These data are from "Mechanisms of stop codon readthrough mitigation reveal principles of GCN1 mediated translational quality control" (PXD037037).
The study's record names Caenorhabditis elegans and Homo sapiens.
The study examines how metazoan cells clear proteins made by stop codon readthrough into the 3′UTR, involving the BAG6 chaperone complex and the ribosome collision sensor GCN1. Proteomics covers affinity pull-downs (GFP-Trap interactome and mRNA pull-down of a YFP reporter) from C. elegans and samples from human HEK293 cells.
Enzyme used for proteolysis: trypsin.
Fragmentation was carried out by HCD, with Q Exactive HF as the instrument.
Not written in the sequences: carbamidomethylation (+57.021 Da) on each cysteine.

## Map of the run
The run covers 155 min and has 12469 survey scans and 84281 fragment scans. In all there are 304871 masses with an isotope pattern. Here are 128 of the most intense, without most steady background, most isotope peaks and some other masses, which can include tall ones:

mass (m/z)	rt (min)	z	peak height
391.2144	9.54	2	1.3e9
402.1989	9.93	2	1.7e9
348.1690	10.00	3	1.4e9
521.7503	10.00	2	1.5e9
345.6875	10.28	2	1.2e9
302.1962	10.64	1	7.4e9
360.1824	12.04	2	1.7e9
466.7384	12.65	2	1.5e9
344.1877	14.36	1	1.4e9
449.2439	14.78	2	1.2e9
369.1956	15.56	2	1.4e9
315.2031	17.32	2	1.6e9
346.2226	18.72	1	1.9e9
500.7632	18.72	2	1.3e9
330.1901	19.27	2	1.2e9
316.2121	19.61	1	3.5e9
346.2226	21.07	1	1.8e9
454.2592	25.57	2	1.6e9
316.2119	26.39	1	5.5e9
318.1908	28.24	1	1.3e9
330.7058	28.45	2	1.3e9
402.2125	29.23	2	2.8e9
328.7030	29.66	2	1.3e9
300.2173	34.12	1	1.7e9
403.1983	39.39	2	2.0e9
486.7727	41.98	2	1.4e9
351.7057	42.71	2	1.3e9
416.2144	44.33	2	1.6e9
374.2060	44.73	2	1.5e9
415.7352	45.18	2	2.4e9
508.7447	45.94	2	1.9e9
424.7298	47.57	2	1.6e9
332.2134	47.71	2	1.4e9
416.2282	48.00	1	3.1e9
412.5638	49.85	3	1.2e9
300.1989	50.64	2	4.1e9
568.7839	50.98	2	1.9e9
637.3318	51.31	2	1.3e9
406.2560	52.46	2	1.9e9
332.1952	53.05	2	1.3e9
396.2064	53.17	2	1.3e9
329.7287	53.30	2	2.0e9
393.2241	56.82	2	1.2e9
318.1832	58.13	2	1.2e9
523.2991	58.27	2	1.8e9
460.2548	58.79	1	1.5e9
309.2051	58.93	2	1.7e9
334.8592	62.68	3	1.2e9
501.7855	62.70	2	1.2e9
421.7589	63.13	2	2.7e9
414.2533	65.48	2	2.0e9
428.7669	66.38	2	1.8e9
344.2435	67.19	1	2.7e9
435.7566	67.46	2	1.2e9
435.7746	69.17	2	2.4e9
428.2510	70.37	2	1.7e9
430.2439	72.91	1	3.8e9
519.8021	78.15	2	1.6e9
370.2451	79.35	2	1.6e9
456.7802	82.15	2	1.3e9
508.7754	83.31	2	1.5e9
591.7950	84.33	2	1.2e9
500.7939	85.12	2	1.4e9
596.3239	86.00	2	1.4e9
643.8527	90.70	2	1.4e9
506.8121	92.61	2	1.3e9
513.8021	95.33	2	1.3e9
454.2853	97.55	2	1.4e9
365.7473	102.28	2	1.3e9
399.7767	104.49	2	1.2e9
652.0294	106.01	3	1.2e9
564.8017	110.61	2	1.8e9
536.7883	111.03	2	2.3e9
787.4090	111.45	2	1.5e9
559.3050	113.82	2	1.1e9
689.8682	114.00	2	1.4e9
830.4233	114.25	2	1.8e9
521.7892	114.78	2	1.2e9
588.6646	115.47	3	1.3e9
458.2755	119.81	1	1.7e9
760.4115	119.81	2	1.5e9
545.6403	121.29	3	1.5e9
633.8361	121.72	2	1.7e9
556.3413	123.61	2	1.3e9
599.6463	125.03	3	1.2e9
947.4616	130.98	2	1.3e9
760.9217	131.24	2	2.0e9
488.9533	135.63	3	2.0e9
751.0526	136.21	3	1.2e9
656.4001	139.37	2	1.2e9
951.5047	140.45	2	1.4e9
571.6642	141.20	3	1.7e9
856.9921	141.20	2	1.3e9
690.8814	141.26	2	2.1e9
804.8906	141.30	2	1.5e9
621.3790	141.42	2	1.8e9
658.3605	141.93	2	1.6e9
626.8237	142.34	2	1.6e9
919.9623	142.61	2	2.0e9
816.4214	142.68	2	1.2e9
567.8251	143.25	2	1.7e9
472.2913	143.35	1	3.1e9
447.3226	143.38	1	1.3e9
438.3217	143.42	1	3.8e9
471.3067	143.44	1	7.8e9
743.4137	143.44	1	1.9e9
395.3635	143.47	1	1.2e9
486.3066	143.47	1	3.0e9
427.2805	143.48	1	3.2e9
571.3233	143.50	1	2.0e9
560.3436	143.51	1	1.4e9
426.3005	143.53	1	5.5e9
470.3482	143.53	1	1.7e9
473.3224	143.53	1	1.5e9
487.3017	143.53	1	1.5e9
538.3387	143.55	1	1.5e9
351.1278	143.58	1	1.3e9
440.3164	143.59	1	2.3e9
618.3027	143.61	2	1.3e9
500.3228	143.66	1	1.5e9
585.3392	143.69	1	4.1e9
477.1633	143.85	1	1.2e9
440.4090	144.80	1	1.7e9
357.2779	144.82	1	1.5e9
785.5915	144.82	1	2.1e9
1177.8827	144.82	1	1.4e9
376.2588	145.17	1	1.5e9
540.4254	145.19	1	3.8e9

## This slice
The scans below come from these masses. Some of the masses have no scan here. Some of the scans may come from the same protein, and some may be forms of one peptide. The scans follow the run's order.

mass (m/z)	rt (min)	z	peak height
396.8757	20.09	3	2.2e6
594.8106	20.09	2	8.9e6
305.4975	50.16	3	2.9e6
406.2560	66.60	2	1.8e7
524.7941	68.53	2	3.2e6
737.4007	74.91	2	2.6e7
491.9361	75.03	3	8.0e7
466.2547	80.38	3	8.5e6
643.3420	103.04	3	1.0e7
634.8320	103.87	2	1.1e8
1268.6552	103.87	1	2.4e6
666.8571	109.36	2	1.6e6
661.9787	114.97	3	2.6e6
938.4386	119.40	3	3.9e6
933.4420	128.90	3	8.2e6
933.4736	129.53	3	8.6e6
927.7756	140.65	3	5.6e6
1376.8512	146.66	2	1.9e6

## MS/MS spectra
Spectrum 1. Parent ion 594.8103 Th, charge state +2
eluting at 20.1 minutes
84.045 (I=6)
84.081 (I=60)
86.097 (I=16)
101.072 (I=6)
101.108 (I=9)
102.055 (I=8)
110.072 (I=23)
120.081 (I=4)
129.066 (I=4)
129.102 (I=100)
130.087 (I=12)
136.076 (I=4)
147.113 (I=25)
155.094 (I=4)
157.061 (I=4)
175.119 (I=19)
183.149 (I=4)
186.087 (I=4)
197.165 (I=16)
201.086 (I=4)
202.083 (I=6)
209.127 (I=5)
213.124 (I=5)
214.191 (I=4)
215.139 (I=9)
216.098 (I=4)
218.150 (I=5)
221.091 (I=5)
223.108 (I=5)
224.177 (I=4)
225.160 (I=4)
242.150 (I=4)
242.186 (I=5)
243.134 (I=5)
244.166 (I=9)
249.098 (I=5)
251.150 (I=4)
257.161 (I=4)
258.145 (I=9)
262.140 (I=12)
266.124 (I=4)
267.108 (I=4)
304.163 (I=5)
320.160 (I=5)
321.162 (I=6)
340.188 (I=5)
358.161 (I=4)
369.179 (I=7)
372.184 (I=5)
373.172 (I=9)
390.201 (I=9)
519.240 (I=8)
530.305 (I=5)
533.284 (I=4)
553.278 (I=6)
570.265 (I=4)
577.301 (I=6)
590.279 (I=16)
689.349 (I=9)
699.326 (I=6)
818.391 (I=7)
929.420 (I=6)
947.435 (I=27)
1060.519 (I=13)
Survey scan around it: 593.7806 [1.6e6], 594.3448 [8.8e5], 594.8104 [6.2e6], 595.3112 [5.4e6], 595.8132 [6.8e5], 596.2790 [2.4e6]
Peak identities: {"147.113": "y1 +K", "262.140": "y2 +D", "390.201": "y3 +Q", "519.240": "y4 +E", "590.279": "y5 +A", "689.349": "y6 +V", "818.391": "y7 +E", "947.435": "y8 +E", "1060.519": "y9 +I", "242.186": "b2 +KI", "129.102": "y1-H2O", "130.087": "y1-NH3", "373.172": "y3-NH3", "929.420": "y8-H2O", "224.177": "b2-H2O", "225.160": "b2-NH3", "101.108": "a1", "214.191": "a2", "358.161": "int. EEV", "84.045": "imm E-H2O", "84.081": "imm K-NH3", "86.097": "imm L/I", "101.072": "imm Q", "102.055": "imm E"}
Putative peptide: KIEEVAEQDK - 99%
Source protein: Calponin homology domain-containing protein (chdp-1, P91027)

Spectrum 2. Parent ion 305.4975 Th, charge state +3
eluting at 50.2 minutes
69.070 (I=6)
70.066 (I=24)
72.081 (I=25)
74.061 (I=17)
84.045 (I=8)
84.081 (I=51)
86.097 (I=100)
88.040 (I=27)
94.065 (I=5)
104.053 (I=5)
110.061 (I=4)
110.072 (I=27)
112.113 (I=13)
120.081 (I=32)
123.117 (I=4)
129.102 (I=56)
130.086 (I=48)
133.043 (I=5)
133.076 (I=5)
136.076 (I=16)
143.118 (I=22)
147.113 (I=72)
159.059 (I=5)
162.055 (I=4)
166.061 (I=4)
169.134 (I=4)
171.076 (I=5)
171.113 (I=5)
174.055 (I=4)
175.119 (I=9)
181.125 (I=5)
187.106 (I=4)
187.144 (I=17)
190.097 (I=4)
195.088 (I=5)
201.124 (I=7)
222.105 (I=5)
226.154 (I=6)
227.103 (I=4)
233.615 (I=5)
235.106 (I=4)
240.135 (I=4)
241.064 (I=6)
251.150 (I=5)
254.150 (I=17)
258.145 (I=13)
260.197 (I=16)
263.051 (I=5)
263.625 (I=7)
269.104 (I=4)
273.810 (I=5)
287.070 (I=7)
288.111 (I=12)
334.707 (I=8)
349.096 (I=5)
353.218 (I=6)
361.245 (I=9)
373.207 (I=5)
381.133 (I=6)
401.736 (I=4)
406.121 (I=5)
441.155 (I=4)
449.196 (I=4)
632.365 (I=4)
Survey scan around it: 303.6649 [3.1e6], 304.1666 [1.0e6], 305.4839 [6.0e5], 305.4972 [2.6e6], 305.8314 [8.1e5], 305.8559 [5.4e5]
Peak identities: {"147.113": "y1 +K", "74.061": "y1(2+)", "260.197": "y2 +I", "361.245": "y3 +T", "181.125": "y3(2+)", "334.707": "y6(2+) +HGL", "441.155": "b4", "129.102": "y1-H2O", "130.086": "y1-NH3", "88.040": "a1", "143.118": "int. GL-CO", "171.113": "int. GL", "195.088": "int. HG", "269.104": "int. MH", "84.081": "imm K-NH3", "86.097": "imm L/I", "104.053": "imm M", "110.072": "imm H"}
Putative peptide: DMHGLTIK - 95%
Source protein: BolA-like protein 3 (CELE_Y105E8A.11, Q9NEY7)

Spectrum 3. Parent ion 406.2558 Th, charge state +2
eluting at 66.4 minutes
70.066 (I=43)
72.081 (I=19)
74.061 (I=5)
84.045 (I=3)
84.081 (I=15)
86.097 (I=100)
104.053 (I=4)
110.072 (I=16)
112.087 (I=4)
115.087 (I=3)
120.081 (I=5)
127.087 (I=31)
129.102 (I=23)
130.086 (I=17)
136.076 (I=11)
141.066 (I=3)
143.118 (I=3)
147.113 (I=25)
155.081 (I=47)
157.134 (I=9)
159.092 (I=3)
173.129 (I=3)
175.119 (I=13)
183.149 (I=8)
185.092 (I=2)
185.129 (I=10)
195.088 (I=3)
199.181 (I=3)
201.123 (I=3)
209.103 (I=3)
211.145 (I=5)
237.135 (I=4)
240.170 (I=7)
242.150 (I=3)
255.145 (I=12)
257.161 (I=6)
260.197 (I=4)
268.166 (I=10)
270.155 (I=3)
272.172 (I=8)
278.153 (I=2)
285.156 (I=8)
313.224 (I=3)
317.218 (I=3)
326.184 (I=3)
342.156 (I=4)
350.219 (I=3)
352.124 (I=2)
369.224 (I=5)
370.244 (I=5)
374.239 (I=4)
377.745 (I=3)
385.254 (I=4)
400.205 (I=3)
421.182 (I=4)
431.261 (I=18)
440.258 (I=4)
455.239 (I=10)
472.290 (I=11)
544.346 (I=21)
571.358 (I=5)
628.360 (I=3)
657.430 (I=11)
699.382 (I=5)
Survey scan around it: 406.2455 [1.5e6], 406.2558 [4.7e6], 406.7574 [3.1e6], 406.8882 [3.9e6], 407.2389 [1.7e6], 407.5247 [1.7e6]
Peak identities: {"147.113": "y1 +K", "260.197": "y2 +I", "317.218": "y3 +G", "374.239": "y4 +G", "431.261": "y5 +G", "544.346": "y6 +L", "657.430": "y7 +L", "377.745": "y8(2+) +P", "155.081": "b2 +GP", "268.166": "b3 +L", "129.102": "y1-H2O", "130.086": "y1-NH3", "127.087": "a2", "240.170": "a3", "183.149": "int. PL-CO", "211.145": "int. PL", "285.156": "int. LGGG", "70.066": "imm P", "84.081": "imm K-NH3", "86.097": "imm L/I"}
Putative peptide: GPLLGGGIK - 99%
Source protein: Translation machinery-associated protein 7 homolog (F49C12.11, Q20588)

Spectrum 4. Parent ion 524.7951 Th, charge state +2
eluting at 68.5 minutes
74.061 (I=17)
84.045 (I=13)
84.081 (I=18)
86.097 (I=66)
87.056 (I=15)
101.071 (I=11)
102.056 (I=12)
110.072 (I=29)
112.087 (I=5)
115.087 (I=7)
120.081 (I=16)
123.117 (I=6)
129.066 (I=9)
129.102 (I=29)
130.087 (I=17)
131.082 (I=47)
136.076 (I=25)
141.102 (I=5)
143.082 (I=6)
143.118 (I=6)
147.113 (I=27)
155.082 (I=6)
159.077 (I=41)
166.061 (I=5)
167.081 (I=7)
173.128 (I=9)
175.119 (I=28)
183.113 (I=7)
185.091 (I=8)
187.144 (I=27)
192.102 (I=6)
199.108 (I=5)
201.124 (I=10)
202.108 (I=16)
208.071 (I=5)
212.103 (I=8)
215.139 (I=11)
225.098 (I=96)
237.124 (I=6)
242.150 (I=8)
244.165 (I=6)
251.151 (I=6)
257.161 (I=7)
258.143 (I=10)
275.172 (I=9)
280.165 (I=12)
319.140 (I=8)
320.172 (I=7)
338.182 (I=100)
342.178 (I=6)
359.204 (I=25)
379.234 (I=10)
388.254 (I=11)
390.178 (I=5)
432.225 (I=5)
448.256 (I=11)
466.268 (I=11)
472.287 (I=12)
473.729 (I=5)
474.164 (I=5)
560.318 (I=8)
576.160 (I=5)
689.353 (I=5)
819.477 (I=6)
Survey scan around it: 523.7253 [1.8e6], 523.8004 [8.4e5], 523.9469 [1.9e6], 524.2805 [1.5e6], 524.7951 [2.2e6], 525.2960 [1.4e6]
Peak identities: {"147.113": "y1 +K", "275.172": "y2 +Q", "388.254": "y3 +I", "819.477": "y7", "159.077": "b2 +SA", "129.102": "y1-H2O", "130.087": "y1-NH3", "257.161": "y2-H2O", "258.143": "y2-NH3", "212.103": "b3-H2O", "131.082": "a2", "319.140": "int. GNF", "390.178": "int. AGNF", "432.225": "int. GNFI", "84.045": "imm Q-NH3", "84.081": "imm K-NH3", "86.097": "imm L/I", "87.056": "imm N", "101.071": "imm Q", "120.081": "imm F"}
Putative peptide: SAAGNFIIQK - 99%
Source protein: Pumilio domain-containing protein 5 (puf-5, Q20757)

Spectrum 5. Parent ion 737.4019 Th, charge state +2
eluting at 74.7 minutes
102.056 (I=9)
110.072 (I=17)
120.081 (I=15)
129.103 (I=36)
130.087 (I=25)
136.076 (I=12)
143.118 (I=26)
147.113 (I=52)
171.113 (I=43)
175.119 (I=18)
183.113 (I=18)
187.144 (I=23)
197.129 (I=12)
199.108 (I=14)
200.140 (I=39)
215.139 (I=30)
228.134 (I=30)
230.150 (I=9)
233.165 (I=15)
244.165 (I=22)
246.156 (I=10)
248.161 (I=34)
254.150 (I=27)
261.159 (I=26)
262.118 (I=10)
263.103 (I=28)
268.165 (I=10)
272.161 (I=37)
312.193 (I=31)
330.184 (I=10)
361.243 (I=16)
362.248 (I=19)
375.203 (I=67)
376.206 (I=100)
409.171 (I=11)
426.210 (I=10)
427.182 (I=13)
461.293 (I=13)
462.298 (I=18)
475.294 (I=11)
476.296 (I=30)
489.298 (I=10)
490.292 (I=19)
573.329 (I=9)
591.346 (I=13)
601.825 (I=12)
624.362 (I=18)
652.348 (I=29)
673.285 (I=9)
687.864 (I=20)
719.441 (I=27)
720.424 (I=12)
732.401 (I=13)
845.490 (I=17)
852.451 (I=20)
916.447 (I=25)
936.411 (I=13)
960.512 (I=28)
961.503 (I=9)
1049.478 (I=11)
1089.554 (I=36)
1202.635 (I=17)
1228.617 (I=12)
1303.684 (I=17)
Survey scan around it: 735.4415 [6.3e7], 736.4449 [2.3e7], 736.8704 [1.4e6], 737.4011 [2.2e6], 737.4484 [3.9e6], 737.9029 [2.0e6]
Peak identities: {"147.113": "y1 +K", "732.401": "y6", "845.490": "y7 +L", "960.512": "y8 +D", "1089.554": "y9 +E", "1202.635": "y10 +L", "601.825": "y10(2+)", "1303.684": "y11 +T", "652.348": "y11(2+)", "687.864": "y12(2+) +A", "171.113": "b2 +VA", "272.161": "b3 +T", "1228.617": "b11", "129.103": "y1-H2O", "130.087": "y1-NH3", "254.150": "b3-H2O", "143.118": "a2", "244.165": "a3", "102.056": "imm E"}
Putative peptide: VATLEDLSRENVK - 99%
Source protein: NADH dehydrogenase [ubiquinone] 1 alpha subcomplex subunit 2 (ndua-2, Q9XWG2)

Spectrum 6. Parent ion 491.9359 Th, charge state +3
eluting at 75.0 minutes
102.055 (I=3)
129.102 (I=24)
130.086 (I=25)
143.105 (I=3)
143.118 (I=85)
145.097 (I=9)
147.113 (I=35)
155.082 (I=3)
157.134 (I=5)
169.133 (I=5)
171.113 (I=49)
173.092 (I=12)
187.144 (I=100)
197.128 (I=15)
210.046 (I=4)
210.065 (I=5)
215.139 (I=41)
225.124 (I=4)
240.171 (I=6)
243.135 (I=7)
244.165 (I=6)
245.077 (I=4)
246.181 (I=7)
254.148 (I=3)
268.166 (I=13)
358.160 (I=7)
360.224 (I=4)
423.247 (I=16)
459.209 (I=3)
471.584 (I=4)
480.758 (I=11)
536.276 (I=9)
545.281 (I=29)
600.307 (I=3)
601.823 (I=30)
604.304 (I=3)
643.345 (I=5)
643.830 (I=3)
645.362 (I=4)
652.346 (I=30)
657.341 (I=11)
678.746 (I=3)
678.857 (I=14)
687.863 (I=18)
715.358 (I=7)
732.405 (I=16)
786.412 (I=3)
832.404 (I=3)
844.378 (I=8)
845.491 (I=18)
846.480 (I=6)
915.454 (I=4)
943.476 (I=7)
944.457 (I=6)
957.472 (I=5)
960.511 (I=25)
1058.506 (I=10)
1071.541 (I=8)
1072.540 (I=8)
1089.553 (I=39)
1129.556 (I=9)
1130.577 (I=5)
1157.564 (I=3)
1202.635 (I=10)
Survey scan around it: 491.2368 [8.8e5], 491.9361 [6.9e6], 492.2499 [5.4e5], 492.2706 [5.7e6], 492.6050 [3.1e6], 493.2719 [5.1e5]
The same neutral mass as scan 5, in a different charge state and at about the same time. The peaks in common include that scan's y6, y7, y8, y9, y10, y10(2+), y11(2+) and y12(2+).
Peak identities: {"147.113": "y1 +K", "246.181": "y2 +V", "360.224": "y3 +N", "645.362": "y5 +RE", "732.405": "y6 +S", "845.491": "y7 +L", "423.247": "y7(2+)", "960.511": "y8 +D", "480.758": "y8(2+)", "1089.553": "y9 +E", "545.281": "y9(2+)", "1202.635": "y10 +L", "601.823": "y10(2+)", "652.346": "y11(2+) +T", "687.863": "y12(2+) +A", "171.113": "b2 +VA", "129.102": "y1-H2O", "130.086": "y1-NH3", "943.476": "y8-NH3", "1071.541": "y9-H2O", "536.276": "y9-H2O(2+)", "643.345": "y11-H2O(2+)", "643.830": "y11-NH3(2+)", "678.857": "y12-H2O(2+)", "254.148": "b3-H2O", "143.118": "a2", "244.165": "a3", "145.097": "int. AT-CO", "155.082": "int. AT-H2O", "173.092": "int. AT", "187.144": "int. TL-CO", "197.128": "int. TL-H2O", "215.139": "int. TL", "225.124": "int. LE-H2O", "243.135": "int. LE", "245.077": "int. ED", "358.160": "int. LED", "459.209": "int. TLED", "102.055": "imm E", "1072.540": "y9-H2O+i"}
Putative peptide: VATLEDLSRENVK - 99%
Source protein: NADH dehydrogenase [ubiquinone] 1 alpha subcomplex subunit 2 (ndua-2, Q9XWG2)

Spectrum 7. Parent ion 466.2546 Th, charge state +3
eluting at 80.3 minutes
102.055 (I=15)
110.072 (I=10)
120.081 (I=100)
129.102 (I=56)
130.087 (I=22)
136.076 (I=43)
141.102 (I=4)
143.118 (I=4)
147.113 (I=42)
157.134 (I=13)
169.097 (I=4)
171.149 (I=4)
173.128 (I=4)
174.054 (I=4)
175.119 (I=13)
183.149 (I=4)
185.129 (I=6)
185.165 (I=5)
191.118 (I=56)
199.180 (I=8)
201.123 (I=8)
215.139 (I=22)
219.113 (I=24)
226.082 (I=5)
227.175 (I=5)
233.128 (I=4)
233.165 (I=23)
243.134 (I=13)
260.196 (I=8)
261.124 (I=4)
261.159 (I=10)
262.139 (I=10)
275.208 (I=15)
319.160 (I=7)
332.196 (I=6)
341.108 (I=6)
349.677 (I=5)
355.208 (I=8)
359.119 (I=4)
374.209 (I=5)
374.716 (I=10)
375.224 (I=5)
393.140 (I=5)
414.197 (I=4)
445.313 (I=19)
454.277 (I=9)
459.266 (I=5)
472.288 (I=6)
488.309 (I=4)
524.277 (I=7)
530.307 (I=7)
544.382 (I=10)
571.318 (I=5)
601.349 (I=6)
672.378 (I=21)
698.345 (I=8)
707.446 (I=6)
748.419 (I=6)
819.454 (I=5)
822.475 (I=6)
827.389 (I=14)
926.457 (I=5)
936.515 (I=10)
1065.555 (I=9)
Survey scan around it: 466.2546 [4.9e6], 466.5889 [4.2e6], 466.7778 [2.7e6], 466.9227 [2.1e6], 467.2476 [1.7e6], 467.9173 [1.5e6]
Peak identities: {"147.113": "y1 +K", "275.208": "y2 +K", "445.313": "y4 +GI", "544.382": "y5 +V", "707.446": "y6 +Y", "822.475": "y7 +D", "936.515": "y8 +N", "1065.555": "y9 +E", "219.113": "b2 +AF", "332.196": "b3 +I", "129.102": "y1-H2O", "130.087": "y1-NH3", "524.277": "y9-H2O(2+)", "191.118": "a2", "215.139": "int. IE-CO", "233.165": "int. FI-CO", "243.134": "int. IE", "261.159": "int. FI", "341.108": "int. END-H2O", "359.119": "int. END", "393.140": "int. NDY", "102.055": "imm E", "120.081": "imm F", "136.076": "imm Y"}
Putative peptide: AFIENDYVGIKK - 99%
Source protein: NADH dehydrogenase [ubiquinone] 1 alpha subcomplex subunit 2 (ndua-2, Q9XWG2)

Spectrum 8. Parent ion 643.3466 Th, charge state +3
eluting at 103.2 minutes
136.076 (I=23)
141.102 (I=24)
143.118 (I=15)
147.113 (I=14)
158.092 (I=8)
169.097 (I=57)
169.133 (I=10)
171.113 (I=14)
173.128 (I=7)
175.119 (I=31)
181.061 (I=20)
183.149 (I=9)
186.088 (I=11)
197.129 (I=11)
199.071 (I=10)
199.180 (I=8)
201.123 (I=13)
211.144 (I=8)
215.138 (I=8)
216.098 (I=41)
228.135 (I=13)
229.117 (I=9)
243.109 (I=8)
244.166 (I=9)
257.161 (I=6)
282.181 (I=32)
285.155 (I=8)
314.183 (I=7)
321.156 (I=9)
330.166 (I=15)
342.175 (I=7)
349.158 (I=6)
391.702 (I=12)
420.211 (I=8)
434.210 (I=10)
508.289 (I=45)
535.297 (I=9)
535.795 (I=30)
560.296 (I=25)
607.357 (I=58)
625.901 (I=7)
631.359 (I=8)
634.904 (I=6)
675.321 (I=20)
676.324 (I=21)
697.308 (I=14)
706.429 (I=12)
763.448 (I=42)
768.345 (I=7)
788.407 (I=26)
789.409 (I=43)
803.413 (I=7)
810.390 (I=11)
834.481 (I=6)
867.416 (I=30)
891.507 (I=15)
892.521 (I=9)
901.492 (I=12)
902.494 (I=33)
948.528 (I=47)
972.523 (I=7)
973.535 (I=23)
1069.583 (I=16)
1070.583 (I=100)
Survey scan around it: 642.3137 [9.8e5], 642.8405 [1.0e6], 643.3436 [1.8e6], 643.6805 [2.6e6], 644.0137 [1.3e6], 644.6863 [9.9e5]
Peak identities: {"175.119": "y1 +R", "508.289": "y4 +GLY", "607.357": "y5 +V", "706.429": "y6 +V", "763.448": "y7 +G", "834.481": "y8 +A", "891.507": "y9 +G", "948.528": "y10 +G", "171.113": "b2 +VA", "697.308": "b6", "349.158": "b6(2+)", "810.390": "b7 +I", "867.416": "b8 +G", "434.210": "b8(2+)", "158.092": "y1-NH3", "321.156": "y2-NH3", "803.413": "b8-CH4SO", "143.118": "a2", "186.088": "int. GGA", "228.135": "int. GIG", "243.109": "int. GGAG", "285.155": "int. NIG", "136.076": "imm Y"}
Putative peptide: VAM(ox)QHNIGIGGAGVVGLYR - 99%
Source protein: Non-specific lipid-transfer protein-like 2 (daf-22, G5EDP2)

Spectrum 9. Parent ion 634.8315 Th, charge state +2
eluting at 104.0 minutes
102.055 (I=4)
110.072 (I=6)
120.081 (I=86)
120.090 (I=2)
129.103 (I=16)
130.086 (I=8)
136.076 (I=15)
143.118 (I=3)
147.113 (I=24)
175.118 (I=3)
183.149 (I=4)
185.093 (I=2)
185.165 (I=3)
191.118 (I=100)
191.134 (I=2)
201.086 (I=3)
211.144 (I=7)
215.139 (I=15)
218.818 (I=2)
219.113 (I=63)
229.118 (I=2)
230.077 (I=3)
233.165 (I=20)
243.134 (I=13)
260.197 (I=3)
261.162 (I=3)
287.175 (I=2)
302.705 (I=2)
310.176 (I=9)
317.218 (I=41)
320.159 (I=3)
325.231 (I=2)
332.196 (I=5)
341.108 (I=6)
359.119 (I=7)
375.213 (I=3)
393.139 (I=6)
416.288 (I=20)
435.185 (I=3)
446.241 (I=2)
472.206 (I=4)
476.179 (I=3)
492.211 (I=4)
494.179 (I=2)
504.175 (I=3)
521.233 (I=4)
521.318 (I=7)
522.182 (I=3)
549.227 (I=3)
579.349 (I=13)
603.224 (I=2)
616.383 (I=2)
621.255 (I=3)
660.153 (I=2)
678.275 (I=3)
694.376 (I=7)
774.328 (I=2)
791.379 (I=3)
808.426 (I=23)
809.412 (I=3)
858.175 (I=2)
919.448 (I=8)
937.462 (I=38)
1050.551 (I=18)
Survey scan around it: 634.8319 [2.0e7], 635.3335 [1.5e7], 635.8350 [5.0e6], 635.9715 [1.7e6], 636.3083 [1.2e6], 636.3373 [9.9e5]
Compared with scan 7, this peptide measures about 128.09 Da lighter. Recurring here: scan 7's b2, b3 and y1. Shifted by that mass: scan 7's y4 to 317.218 (y3 here), y5 to 416.288 (y4 here), y6 to 579.349 (y5 here), y7 to 694.376 (y6 here), y8 to 808.426 (y7 here).
Peak identities: {"147.113": "y1 +K", "260.197": "y2 +I", "317.218": "y3 +G", "416.288": "y4 +V", "579.349": "y5 +Y", "694.376": "y6 +D", "808.426": "y7 +N", "937.462": "y8 +E", "1050.551": "y9 +I", "219.113": "b2 +AF", "332.196": "b3 +I", "129.103": "y1-H2O", "130.086": "y1-NH3", "919.448": "y8-H2O", "191.118": "a2", "215.139": "int. IE-CO", "230.077": "int. ND", "233.165": "int. FI-CO", "243.134": "int. IE", "261.162": "int. FI", "320.159": "int. YVG", "341.108": "int. END-H2O", "359.119": "int. END", "393.139": "int. NDY", "435.185": "int. DYVG", "472.206": "int. IEND", "492.211": "int. NDYV", "522.182": "int. ENDY", "102.055": "imm E", "120.081": "imm F", "136.076": "imm Y"}
Putative peptide: AFIENDYVGIK - 99%
Source protein: NADH dehydrogenase [ubiquinone] 1 alpha subcomplex subunit 2 (ndua-2, Q9XWG2)

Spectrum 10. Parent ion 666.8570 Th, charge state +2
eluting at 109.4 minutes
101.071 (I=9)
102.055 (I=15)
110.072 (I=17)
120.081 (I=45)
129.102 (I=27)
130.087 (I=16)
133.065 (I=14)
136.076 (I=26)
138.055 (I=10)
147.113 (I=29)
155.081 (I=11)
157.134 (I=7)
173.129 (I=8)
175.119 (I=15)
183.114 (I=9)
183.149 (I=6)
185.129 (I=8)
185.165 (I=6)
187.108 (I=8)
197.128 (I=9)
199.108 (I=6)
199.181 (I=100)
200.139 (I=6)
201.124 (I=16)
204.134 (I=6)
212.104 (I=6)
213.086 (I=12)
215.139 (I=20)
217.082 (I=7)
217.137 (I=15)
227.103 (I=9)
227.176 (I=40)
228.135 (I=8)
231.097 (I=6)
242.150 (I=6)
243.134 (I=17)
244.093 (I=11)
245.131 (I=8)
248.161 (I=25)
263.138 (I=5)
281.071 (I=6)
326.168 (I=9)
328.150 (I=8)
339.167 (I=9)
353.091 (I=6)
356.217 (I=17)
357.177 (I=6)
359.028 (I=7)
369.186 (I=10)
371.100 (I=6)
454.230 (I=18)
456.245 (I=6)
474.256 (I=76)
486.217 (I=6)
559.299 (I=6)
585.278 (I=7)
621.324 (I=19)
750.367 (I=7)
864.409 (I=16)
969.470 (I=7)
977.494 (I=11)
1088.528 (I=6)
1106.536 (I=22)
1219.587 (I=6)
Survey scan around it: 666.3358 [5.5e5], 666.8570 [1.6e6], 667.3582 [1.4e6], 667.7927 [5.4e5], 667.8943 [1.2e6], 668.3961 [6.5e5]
Peak identities: {"147.113": "y1 +K", "248.161": "y2 +T", "474.256": "y4 +PE", "621.324": "y5 +F", "750.367": "y6 +E", "864.409": "y7 +N", "977.494": "y8 +L", "1106.536": "y9 +E", "227.176": "b2 +II", "356.217": "b3 +E", "129.102": "y1-H2O", "130.087": "y1-NH3", "456.245": "y4-H2O", "1088.528": "y9-H2O", "199.181": "a2", "199.108": "int. PE-CO", "200.139": "int. LN-CO", "213.086": "int. ET-H2O", "215.139": "int. IE-CO", "227.103": "int. PE", "228.135": "int. LN", "231.097": "int. ET", "243.134": "int. IE", "244.093": "int. NE", "245.131": "int. FP", "328.150": "int. PET", "339.167": "int. ELN-H2O", "357.177": "int. ELN", "486.217": "int. ELNE", "102.055": "imm E", "120.081": "imm F"}
Putative peptide: IIELNEFPETK - 99%
Source protein: Domain of unknown function WSN domain-containing protein (CELE_H20J04.1, Q9N5L7)

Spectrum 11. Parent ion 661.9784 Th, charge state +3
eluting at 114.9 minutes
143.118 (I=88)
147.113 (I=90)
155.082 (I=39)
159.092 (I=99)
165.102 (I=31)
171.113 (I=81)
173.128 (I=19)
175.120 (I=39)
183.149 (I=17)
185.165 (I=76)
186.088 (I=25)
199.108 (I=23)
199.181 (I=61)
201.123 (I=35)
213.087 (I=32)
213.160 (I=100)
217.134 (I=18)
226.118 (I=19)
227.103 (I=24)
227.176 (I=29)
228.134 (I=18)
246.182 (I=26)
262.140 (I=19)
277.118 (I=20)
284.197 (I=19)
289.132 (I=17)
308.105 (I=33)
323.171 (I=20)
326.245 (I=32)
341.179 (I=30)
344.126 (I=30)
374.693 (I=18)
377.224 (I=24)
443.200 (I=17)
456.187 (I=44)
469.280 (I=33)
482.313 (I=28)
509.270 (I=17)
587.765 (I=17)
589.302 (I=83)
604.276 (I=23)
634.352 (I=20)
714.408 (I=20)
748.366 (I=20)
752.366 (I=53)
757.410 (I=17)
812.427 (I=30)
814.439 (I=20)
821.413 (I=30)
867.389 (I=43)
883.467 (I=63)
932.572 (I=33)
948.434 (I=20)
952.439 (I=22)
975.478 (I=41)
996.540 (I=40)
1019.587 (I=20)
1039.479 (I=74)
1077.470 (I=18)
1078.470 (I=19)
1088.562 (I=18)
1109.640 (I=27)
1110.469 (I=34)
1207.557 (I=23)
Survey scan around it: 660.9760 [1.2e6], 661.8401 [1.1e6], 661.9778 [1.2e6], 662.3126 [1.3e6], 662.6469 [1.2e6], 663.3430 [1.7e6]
Peak identities: {"147.113": "y1 +K", "246.182": "y2 +V", "377.224": "y3 +M", "589.302": "y5 +PD", "752.366": "y6 +Y", "867.389": "y7 +D", "1207.557": "y10 +PGW", "604.276": "y10(2+)", "308.105": "b2 +FC", "344.126": "int. PDM", "443.200": "int. PDMV", "456.187": "int. PGWD", "159.092": "imm W"}
Putative peptide: FCKPGSVPGWDYPDMVK isolated at M+1 - 99%
Source protein: Non-specific lipid-transfer protein-like 2 (daf-22, G5EDP2)

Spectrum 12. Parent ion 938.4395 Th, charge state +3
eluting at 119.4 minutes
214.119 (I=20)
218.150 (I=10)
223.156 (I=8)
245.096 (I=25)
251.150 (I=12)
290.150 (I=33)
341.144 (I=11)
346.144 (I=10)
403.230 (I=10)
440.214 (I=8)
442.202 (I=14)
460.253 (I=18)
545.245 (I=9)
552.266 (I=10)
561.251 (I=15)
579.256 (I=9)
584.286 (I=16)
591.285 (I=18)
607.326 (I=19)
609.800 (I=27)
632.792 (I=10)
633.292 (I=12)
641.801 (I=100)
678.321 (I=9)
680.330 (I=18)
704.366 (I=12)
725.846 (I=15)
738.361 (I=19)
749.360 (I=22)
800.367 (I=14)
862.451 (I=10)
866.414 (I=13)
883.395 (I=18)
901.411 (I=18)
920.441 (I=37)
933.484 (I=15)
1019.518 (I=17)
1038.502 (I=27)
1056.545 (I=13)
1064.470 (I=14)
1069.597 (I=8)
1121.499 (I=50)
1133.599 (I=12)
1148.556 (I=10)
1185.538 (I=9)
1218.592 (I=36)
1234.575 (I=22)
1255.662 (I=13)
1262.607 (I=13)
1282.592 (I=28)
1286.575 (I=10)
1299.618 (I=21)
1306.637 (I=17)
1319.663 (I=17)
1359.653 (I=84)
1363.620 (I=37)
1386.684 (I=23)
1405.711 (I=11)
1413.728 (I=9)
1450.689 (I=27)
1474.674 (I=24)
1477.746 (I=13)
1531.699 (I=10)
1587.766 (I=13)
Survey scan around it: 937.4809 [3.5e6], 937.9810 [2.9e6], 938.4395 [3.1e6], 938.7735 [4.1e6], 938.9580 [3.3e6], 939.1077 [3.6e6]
Peak identities: {"218.150": "y2 +AK", "403.230": "y4 +NA", "460.253": "y5 +G", "607.326": "y6 +F", "738.361": "y7 +M", "866.414": "y8 +Q", "1038.502": "y10 +TA", "1185.538": "y11 +M(ox)", "1282.592": "y12 +P", "641.801": "y12(2+)", "1450.689": "y14 +PA", "725.846": "y14(2+)", "251.150": "b2 +HI", "584.286": "b5 +SVM(ox)", "800.367": "b7 +SE", "901.411": "b8 +T", "1064.470": "b9 +Y", "1121.499": "b10 +G", "561.251": "b10(2+)", "1234.575": "b11 +L", "1363.620": "b12 +E", "1531.699": "b14 +PA", "920.441": "y9-NH3", "1218.592": "y12-CH4SO", "609.800": "y12-CH4SO(2+)", "632.792": "y12-H2O(2+)", "633.292": "y12-NH3(2+)", "1386.684": "y14-CH4SO", "883.395": "b8-H2O", "442.202": "b8-H2O(2+)", "1299.618": "b12-CH4SO", "223.156": "a2", "245.096": "int. PM(ox)", "346.144": "int. PM(ox)T"}
Putative peptide: HISVM(ox)SETYGLEPAPM(ox)TAQMFGNAAK - 99%
Source protein: Non-specific lipid-transfer protein-like 2 (daf-22, G5EDP2)

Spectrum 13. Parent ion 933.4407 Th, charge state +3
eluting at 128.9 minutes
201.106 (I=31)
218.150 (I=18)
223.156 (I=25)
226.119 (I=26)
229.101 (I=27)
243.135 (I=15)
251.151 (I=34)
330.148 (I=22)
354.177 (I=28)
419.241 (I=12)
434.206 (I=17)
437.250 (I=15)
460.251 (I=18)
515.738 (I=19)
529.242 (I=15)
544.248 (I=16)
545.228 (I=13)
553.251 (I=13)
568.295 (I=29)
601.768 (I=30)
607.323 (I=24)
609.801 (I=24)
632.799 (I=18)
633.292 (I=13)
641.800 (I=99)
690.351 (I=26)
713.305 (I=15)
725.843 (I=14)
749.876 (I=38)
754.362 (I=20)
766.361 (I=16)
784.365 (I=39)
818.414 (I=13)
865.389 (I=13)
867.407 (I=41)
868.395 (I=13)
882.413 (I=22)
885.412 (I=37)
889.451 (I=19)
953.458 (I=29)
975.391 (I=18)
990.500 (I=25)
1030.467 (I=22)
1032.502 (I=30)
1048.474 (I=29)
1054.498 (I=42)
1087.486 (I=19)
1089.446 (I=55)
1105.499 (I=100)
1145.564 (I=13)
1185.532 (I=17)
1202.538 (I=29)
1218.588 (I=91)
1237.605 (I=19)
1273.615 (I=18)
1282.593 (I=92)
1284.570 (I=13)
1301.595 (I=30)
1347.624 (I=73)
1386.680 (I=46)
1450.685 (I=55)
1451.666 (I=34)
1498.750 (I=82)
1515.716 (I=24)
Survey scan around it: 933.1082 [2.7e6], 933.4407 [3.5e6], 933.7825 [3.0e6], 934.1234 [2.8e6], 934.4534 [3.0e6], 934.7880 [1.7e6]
Peak identities: {"218.150": "y2 +AK", "460.251": "y5 +GNA", "607.323": "y6 +F", "754.362": "y7 +M(ox)", "882.413": "y8 +Q", "953.458": "y9 +A", "1054.498": "y10 +T", "1185.532": "y11 +M", "1282.593": "y12 +P", "641.800": "y12(2+)", "1450.685": "y14 +PA", "725.843": "y14(2+)", "251.151": "b2 +HI", "437.250": "b4 +SV", "568.295": "b5 +M", "784.365": "b7 +SE", "885.412": "b8 +T", "1048.474": "b9 +Y", "1105.499": "b10 +G", "553.251": "b10(2+)", "1218.588": "b11 +L", "609.801": "b11(2+)", "1347.624": "b12 +E", "1515.716": "b14 +PA", "818.414": "y8-CH4SO", "865.389": "y8-NH3", "889.451": "y9-CH4SO", "990.500": "y10-CH4SO", "632.799": "y12-H2O(2+)", "633.292": "y12-NH3(2+)", "1386.680": "y14-CH4SO", "419.241": "b4-H2O", "766.361": "b7-H2O", "867.407": "b8-H2O", "434.206": "b8-H2O(2+)", "1030.467": "b9-H2O", "515.738": "b9-H2O(2+)", "1087.486": "b10-H2O", "544.248": "b10-H2O(2+)", "223.156": "a2", "201.106": "int. PM-CO", "229.101": "int. PM", "243.135": "int. LE", "330.148": "int. PMT", "529.242": "int. PMTAQ"}
Putative peptide: HISVMSETYGLEPAPMTAQM(ox)FGNAAK isolated at M+1 - 99%
Source protein: Non-specific lipid-transfer protein-like 2 (daf-22, G5EDP2)

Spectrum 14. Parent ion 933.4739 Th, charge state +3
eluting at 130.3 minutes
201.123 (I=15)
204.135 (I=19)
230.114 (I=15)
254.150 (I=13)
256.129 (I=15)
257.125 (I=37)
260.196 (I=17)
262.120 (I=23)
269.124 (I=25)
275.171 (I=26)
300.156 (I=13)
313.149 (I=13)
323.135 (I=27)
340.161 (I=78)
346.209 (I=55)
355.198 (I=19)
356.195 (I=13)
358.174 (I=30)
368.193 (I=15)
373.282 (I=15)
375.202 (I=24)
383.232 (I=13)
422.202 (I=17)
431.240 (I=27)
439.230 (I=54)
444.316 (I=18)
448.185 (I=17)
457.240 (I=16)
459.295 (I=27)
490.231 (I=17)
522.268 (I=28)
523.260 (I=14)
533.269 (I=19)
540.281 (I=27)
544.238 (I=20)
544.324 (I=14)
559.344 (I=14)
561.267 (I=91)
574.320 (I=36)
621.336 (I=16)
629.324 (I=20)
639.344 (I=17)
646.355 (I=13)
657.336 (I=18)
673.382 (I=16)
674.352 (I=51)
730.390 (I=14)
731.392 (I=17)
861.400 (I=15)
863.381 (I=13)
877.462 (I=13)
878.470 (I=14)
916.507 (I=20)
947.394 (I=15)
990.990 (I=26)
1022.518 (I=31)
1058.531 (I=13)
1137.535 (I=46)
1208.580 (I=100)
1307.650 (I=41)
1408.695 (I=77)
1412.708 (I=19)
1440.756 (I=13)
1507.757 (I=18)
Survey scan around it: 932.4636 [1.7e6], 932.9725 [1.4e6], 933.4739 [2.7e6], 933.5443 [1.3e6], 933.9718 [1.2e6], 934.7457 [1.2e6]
Peak identities: -
Putative peptide: unknown

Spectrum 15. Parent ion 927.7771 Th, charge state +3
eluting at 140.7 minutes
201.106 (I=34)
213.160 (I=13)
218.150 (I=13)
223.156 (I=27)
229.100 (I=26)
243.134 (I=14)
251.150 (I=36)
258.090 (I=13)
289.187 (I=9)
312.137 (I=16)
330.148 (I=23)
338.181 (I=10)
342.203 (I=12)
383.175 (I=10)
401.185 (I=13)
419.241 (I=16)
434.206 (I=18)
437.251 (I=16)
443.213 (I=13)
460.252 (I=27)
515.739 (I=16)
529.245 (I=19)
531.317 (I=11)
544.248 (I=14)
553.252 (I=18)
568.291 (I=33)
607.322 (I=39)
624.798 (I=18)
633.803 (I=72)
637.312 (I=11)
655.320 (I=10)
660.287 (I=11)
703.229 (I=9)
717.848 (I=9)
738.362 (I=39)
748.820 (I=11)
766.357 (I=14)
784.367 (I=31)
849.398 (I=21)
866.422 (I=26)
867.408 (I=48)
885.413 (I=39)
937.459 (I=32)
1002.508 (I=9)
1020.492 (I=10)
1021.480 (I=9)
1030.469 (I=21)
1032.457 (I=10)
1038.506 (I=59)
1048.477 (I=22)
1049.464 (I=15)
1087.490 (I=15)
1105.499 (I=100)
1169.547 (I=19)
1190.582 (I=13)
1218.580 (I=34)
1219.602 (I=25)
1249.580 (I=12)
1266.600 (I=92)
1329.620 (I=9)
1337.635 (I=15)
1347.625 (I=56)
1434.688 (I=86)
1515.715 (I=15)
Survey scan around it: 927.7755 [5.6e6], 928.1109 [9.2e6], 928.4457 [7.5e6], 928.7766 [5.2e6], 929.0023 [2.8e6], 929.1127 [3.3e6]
Compared with scan 12, the neutral mass is about 31.99 Da lighter. Recurring here: that scan's b2, y2, y5, y6, y7, y8 and y10.
Peak identities: {"218.150": "y2 +AK", "289.187": "y3 +A", "460.252": "y5 +GN", "607.322": "y6 +F", "738.362": "y7 +M", "866.422": "y8 +Q", "937.459": "y9 +A", "1038.506": "y10 +T", "1169.547": "y11 +M", "1266.600": "y12 +P", "633.803": "y12(2+)", "1337.635": "y13 +A", "1434.688": "y14 +P", "717.848": "y14(2+)", "251.150": "b2 +HI", "338.181": "b3 +S", "437.251": "b4 +V", "568.291": "b5 +M", "655.320": "b6 +S", "784.367": "b7 +E", "885.413": "b8 +T", "443.213": "b8(2+)", "1048.477": "b9 +Y", "1105.499": "b10 +G", "553.252": "b10(2+)", "1218.580": "b11 +L", "1347.625": "b12 +E", "1515.715": "b14 +PA", "849.398": "y8-NH3", "1020.492": "y10-H2O", "1021.480": "y10-NH3", "1249.580": "y12-NH3", "624.798": "y12-H2O(2+)", "419.241": "b4-H2O", "637.312": "b6-H2O", "766.357": "b7-H2O", "434.206": "b8-H2O(2+)", "1030.469": "b9-H2O", "515.739": "b9-H2O(2+)", "1087.490": "b10-H2O", "544.248": "b10-H2O(2+)", "1329.620": "b12-H2O", "223.156": "a2", "1190.582": "a11", "201.106": "int. PM-CO", "229.100": "int. PM", "243.134": "int. LE", "312.137": "int. PMT-H2O", "330.148": "int. PMT", "401.185": "int. APMT", "529.245": "int. PMTAQ", "660.287": "int. PMTAQM"}
Putative peptide: HISVMSETYGLEPAPMTAQMFGNAAK - 99%
Source protein: Non-specific lipid-transfer protein-like 2 (daf-22, G5EDP2)

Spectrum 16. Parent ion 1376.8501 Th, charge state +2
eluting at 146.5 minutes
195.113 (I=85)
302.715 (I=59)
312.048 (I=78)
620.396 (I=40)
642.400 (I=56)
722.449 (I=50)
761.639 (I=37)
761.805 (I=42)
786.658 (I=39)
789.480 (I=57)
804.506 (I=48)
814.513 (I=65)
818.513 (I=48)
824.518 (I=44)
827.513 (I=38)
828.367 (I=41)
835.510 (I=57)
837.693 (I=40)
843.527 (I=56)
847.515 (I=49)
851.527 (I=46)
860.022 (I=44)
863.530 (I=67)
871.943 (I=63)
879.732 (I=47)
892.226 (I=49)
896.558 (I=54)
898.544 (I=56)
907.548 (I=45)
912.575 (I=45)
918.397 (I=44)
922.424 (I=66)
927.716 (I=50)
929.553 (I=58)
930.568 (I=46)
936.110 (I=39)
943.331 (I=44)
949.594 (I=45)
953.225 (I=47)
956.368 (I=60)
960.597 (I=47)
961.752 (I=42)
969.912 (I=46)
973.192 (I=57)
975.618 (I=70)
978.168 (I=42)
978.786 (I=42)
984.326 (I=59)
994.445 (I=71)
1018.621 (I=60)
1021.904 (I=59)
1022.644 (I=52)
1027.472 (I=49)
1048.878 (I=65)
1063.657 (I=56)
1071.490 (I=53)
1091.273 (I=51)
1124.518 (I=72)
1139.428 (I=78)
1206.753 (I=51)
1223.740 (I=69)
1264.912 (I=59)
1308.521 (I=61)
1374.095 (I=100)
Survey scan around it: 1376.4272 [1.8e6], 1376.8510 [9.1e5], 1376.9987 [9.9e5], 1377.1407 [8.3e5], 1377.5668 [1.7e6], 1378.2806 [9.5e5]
Peak identities: -
Putative peptide: unknown

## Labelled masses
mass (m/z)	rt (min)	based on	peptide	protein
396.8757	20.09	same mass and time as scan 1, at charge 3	KIEEVAEQDK	chdp-1
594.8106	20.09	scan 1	KIEEVAEQDK	chdp-1
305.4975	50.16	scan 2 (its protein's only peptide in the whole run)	DMHGLTIK	BolA-like protein 3 (Q9NEY7) (rests on one peptide)
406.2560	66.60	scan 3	GPLLGGGIK	F49C12.11
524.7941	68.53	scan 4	SAAGNFIIQK	puf-5
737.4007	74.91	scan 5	VATLEDLSRENVK	ndua-2
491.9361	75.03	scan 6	VATLEDLSRENVK	ndua-2
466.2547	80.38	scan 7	AFIENDYVGIKK	ndua-2
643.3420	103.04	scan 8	VAM(ox)QHNIGIGGAGVVGLYR	daf-22
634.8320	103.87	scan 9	AFIENDYVGIK	ndua-2
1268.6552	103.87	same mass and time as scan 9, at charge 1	AFIENDYVGIK	ndua-2
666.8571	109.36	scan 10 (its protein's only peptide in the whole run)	IIELNEFPETK	Domain of unknown function WSN domain-containing protein (Q9N5L7) (rests on one peptide)
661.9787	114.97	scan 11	FCKPGSVPGWDYPDMVK isolated at M+1	daf-22
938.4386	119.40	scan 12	HISVM(ox)SETYGLEPAPM(ox)TAQMFGNAAK	daf-22
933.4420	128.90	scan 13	HISVMSETYGLEPAPMTAQM(ox)FGNAAK isolated at M+1	daf-22
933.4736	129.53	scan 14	unlabelled	-
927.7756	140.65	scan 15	HISVMSETYGLEPAPMTAQMFGNAAK	daf-22
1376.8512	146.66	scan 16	unlabelled	-

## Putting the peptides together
- Scans 5, 6, 7 and 9: 3 peptides of NADH dehydrogenase [ubiquinone] 1 alpha subcomplex subunit 2 (ndua-2, Q9XWG2). These scans cover residues 29-40 and 70-82 of its 92 residues.
- Scans 8, 11, 12, 13 and 15: 3 peptides of Non-specific lipid-transfer protein-like 2 (daf-22, G5EDP2). These scans cover residues 18-34, 139-164 and 383-401 of its 412 residues.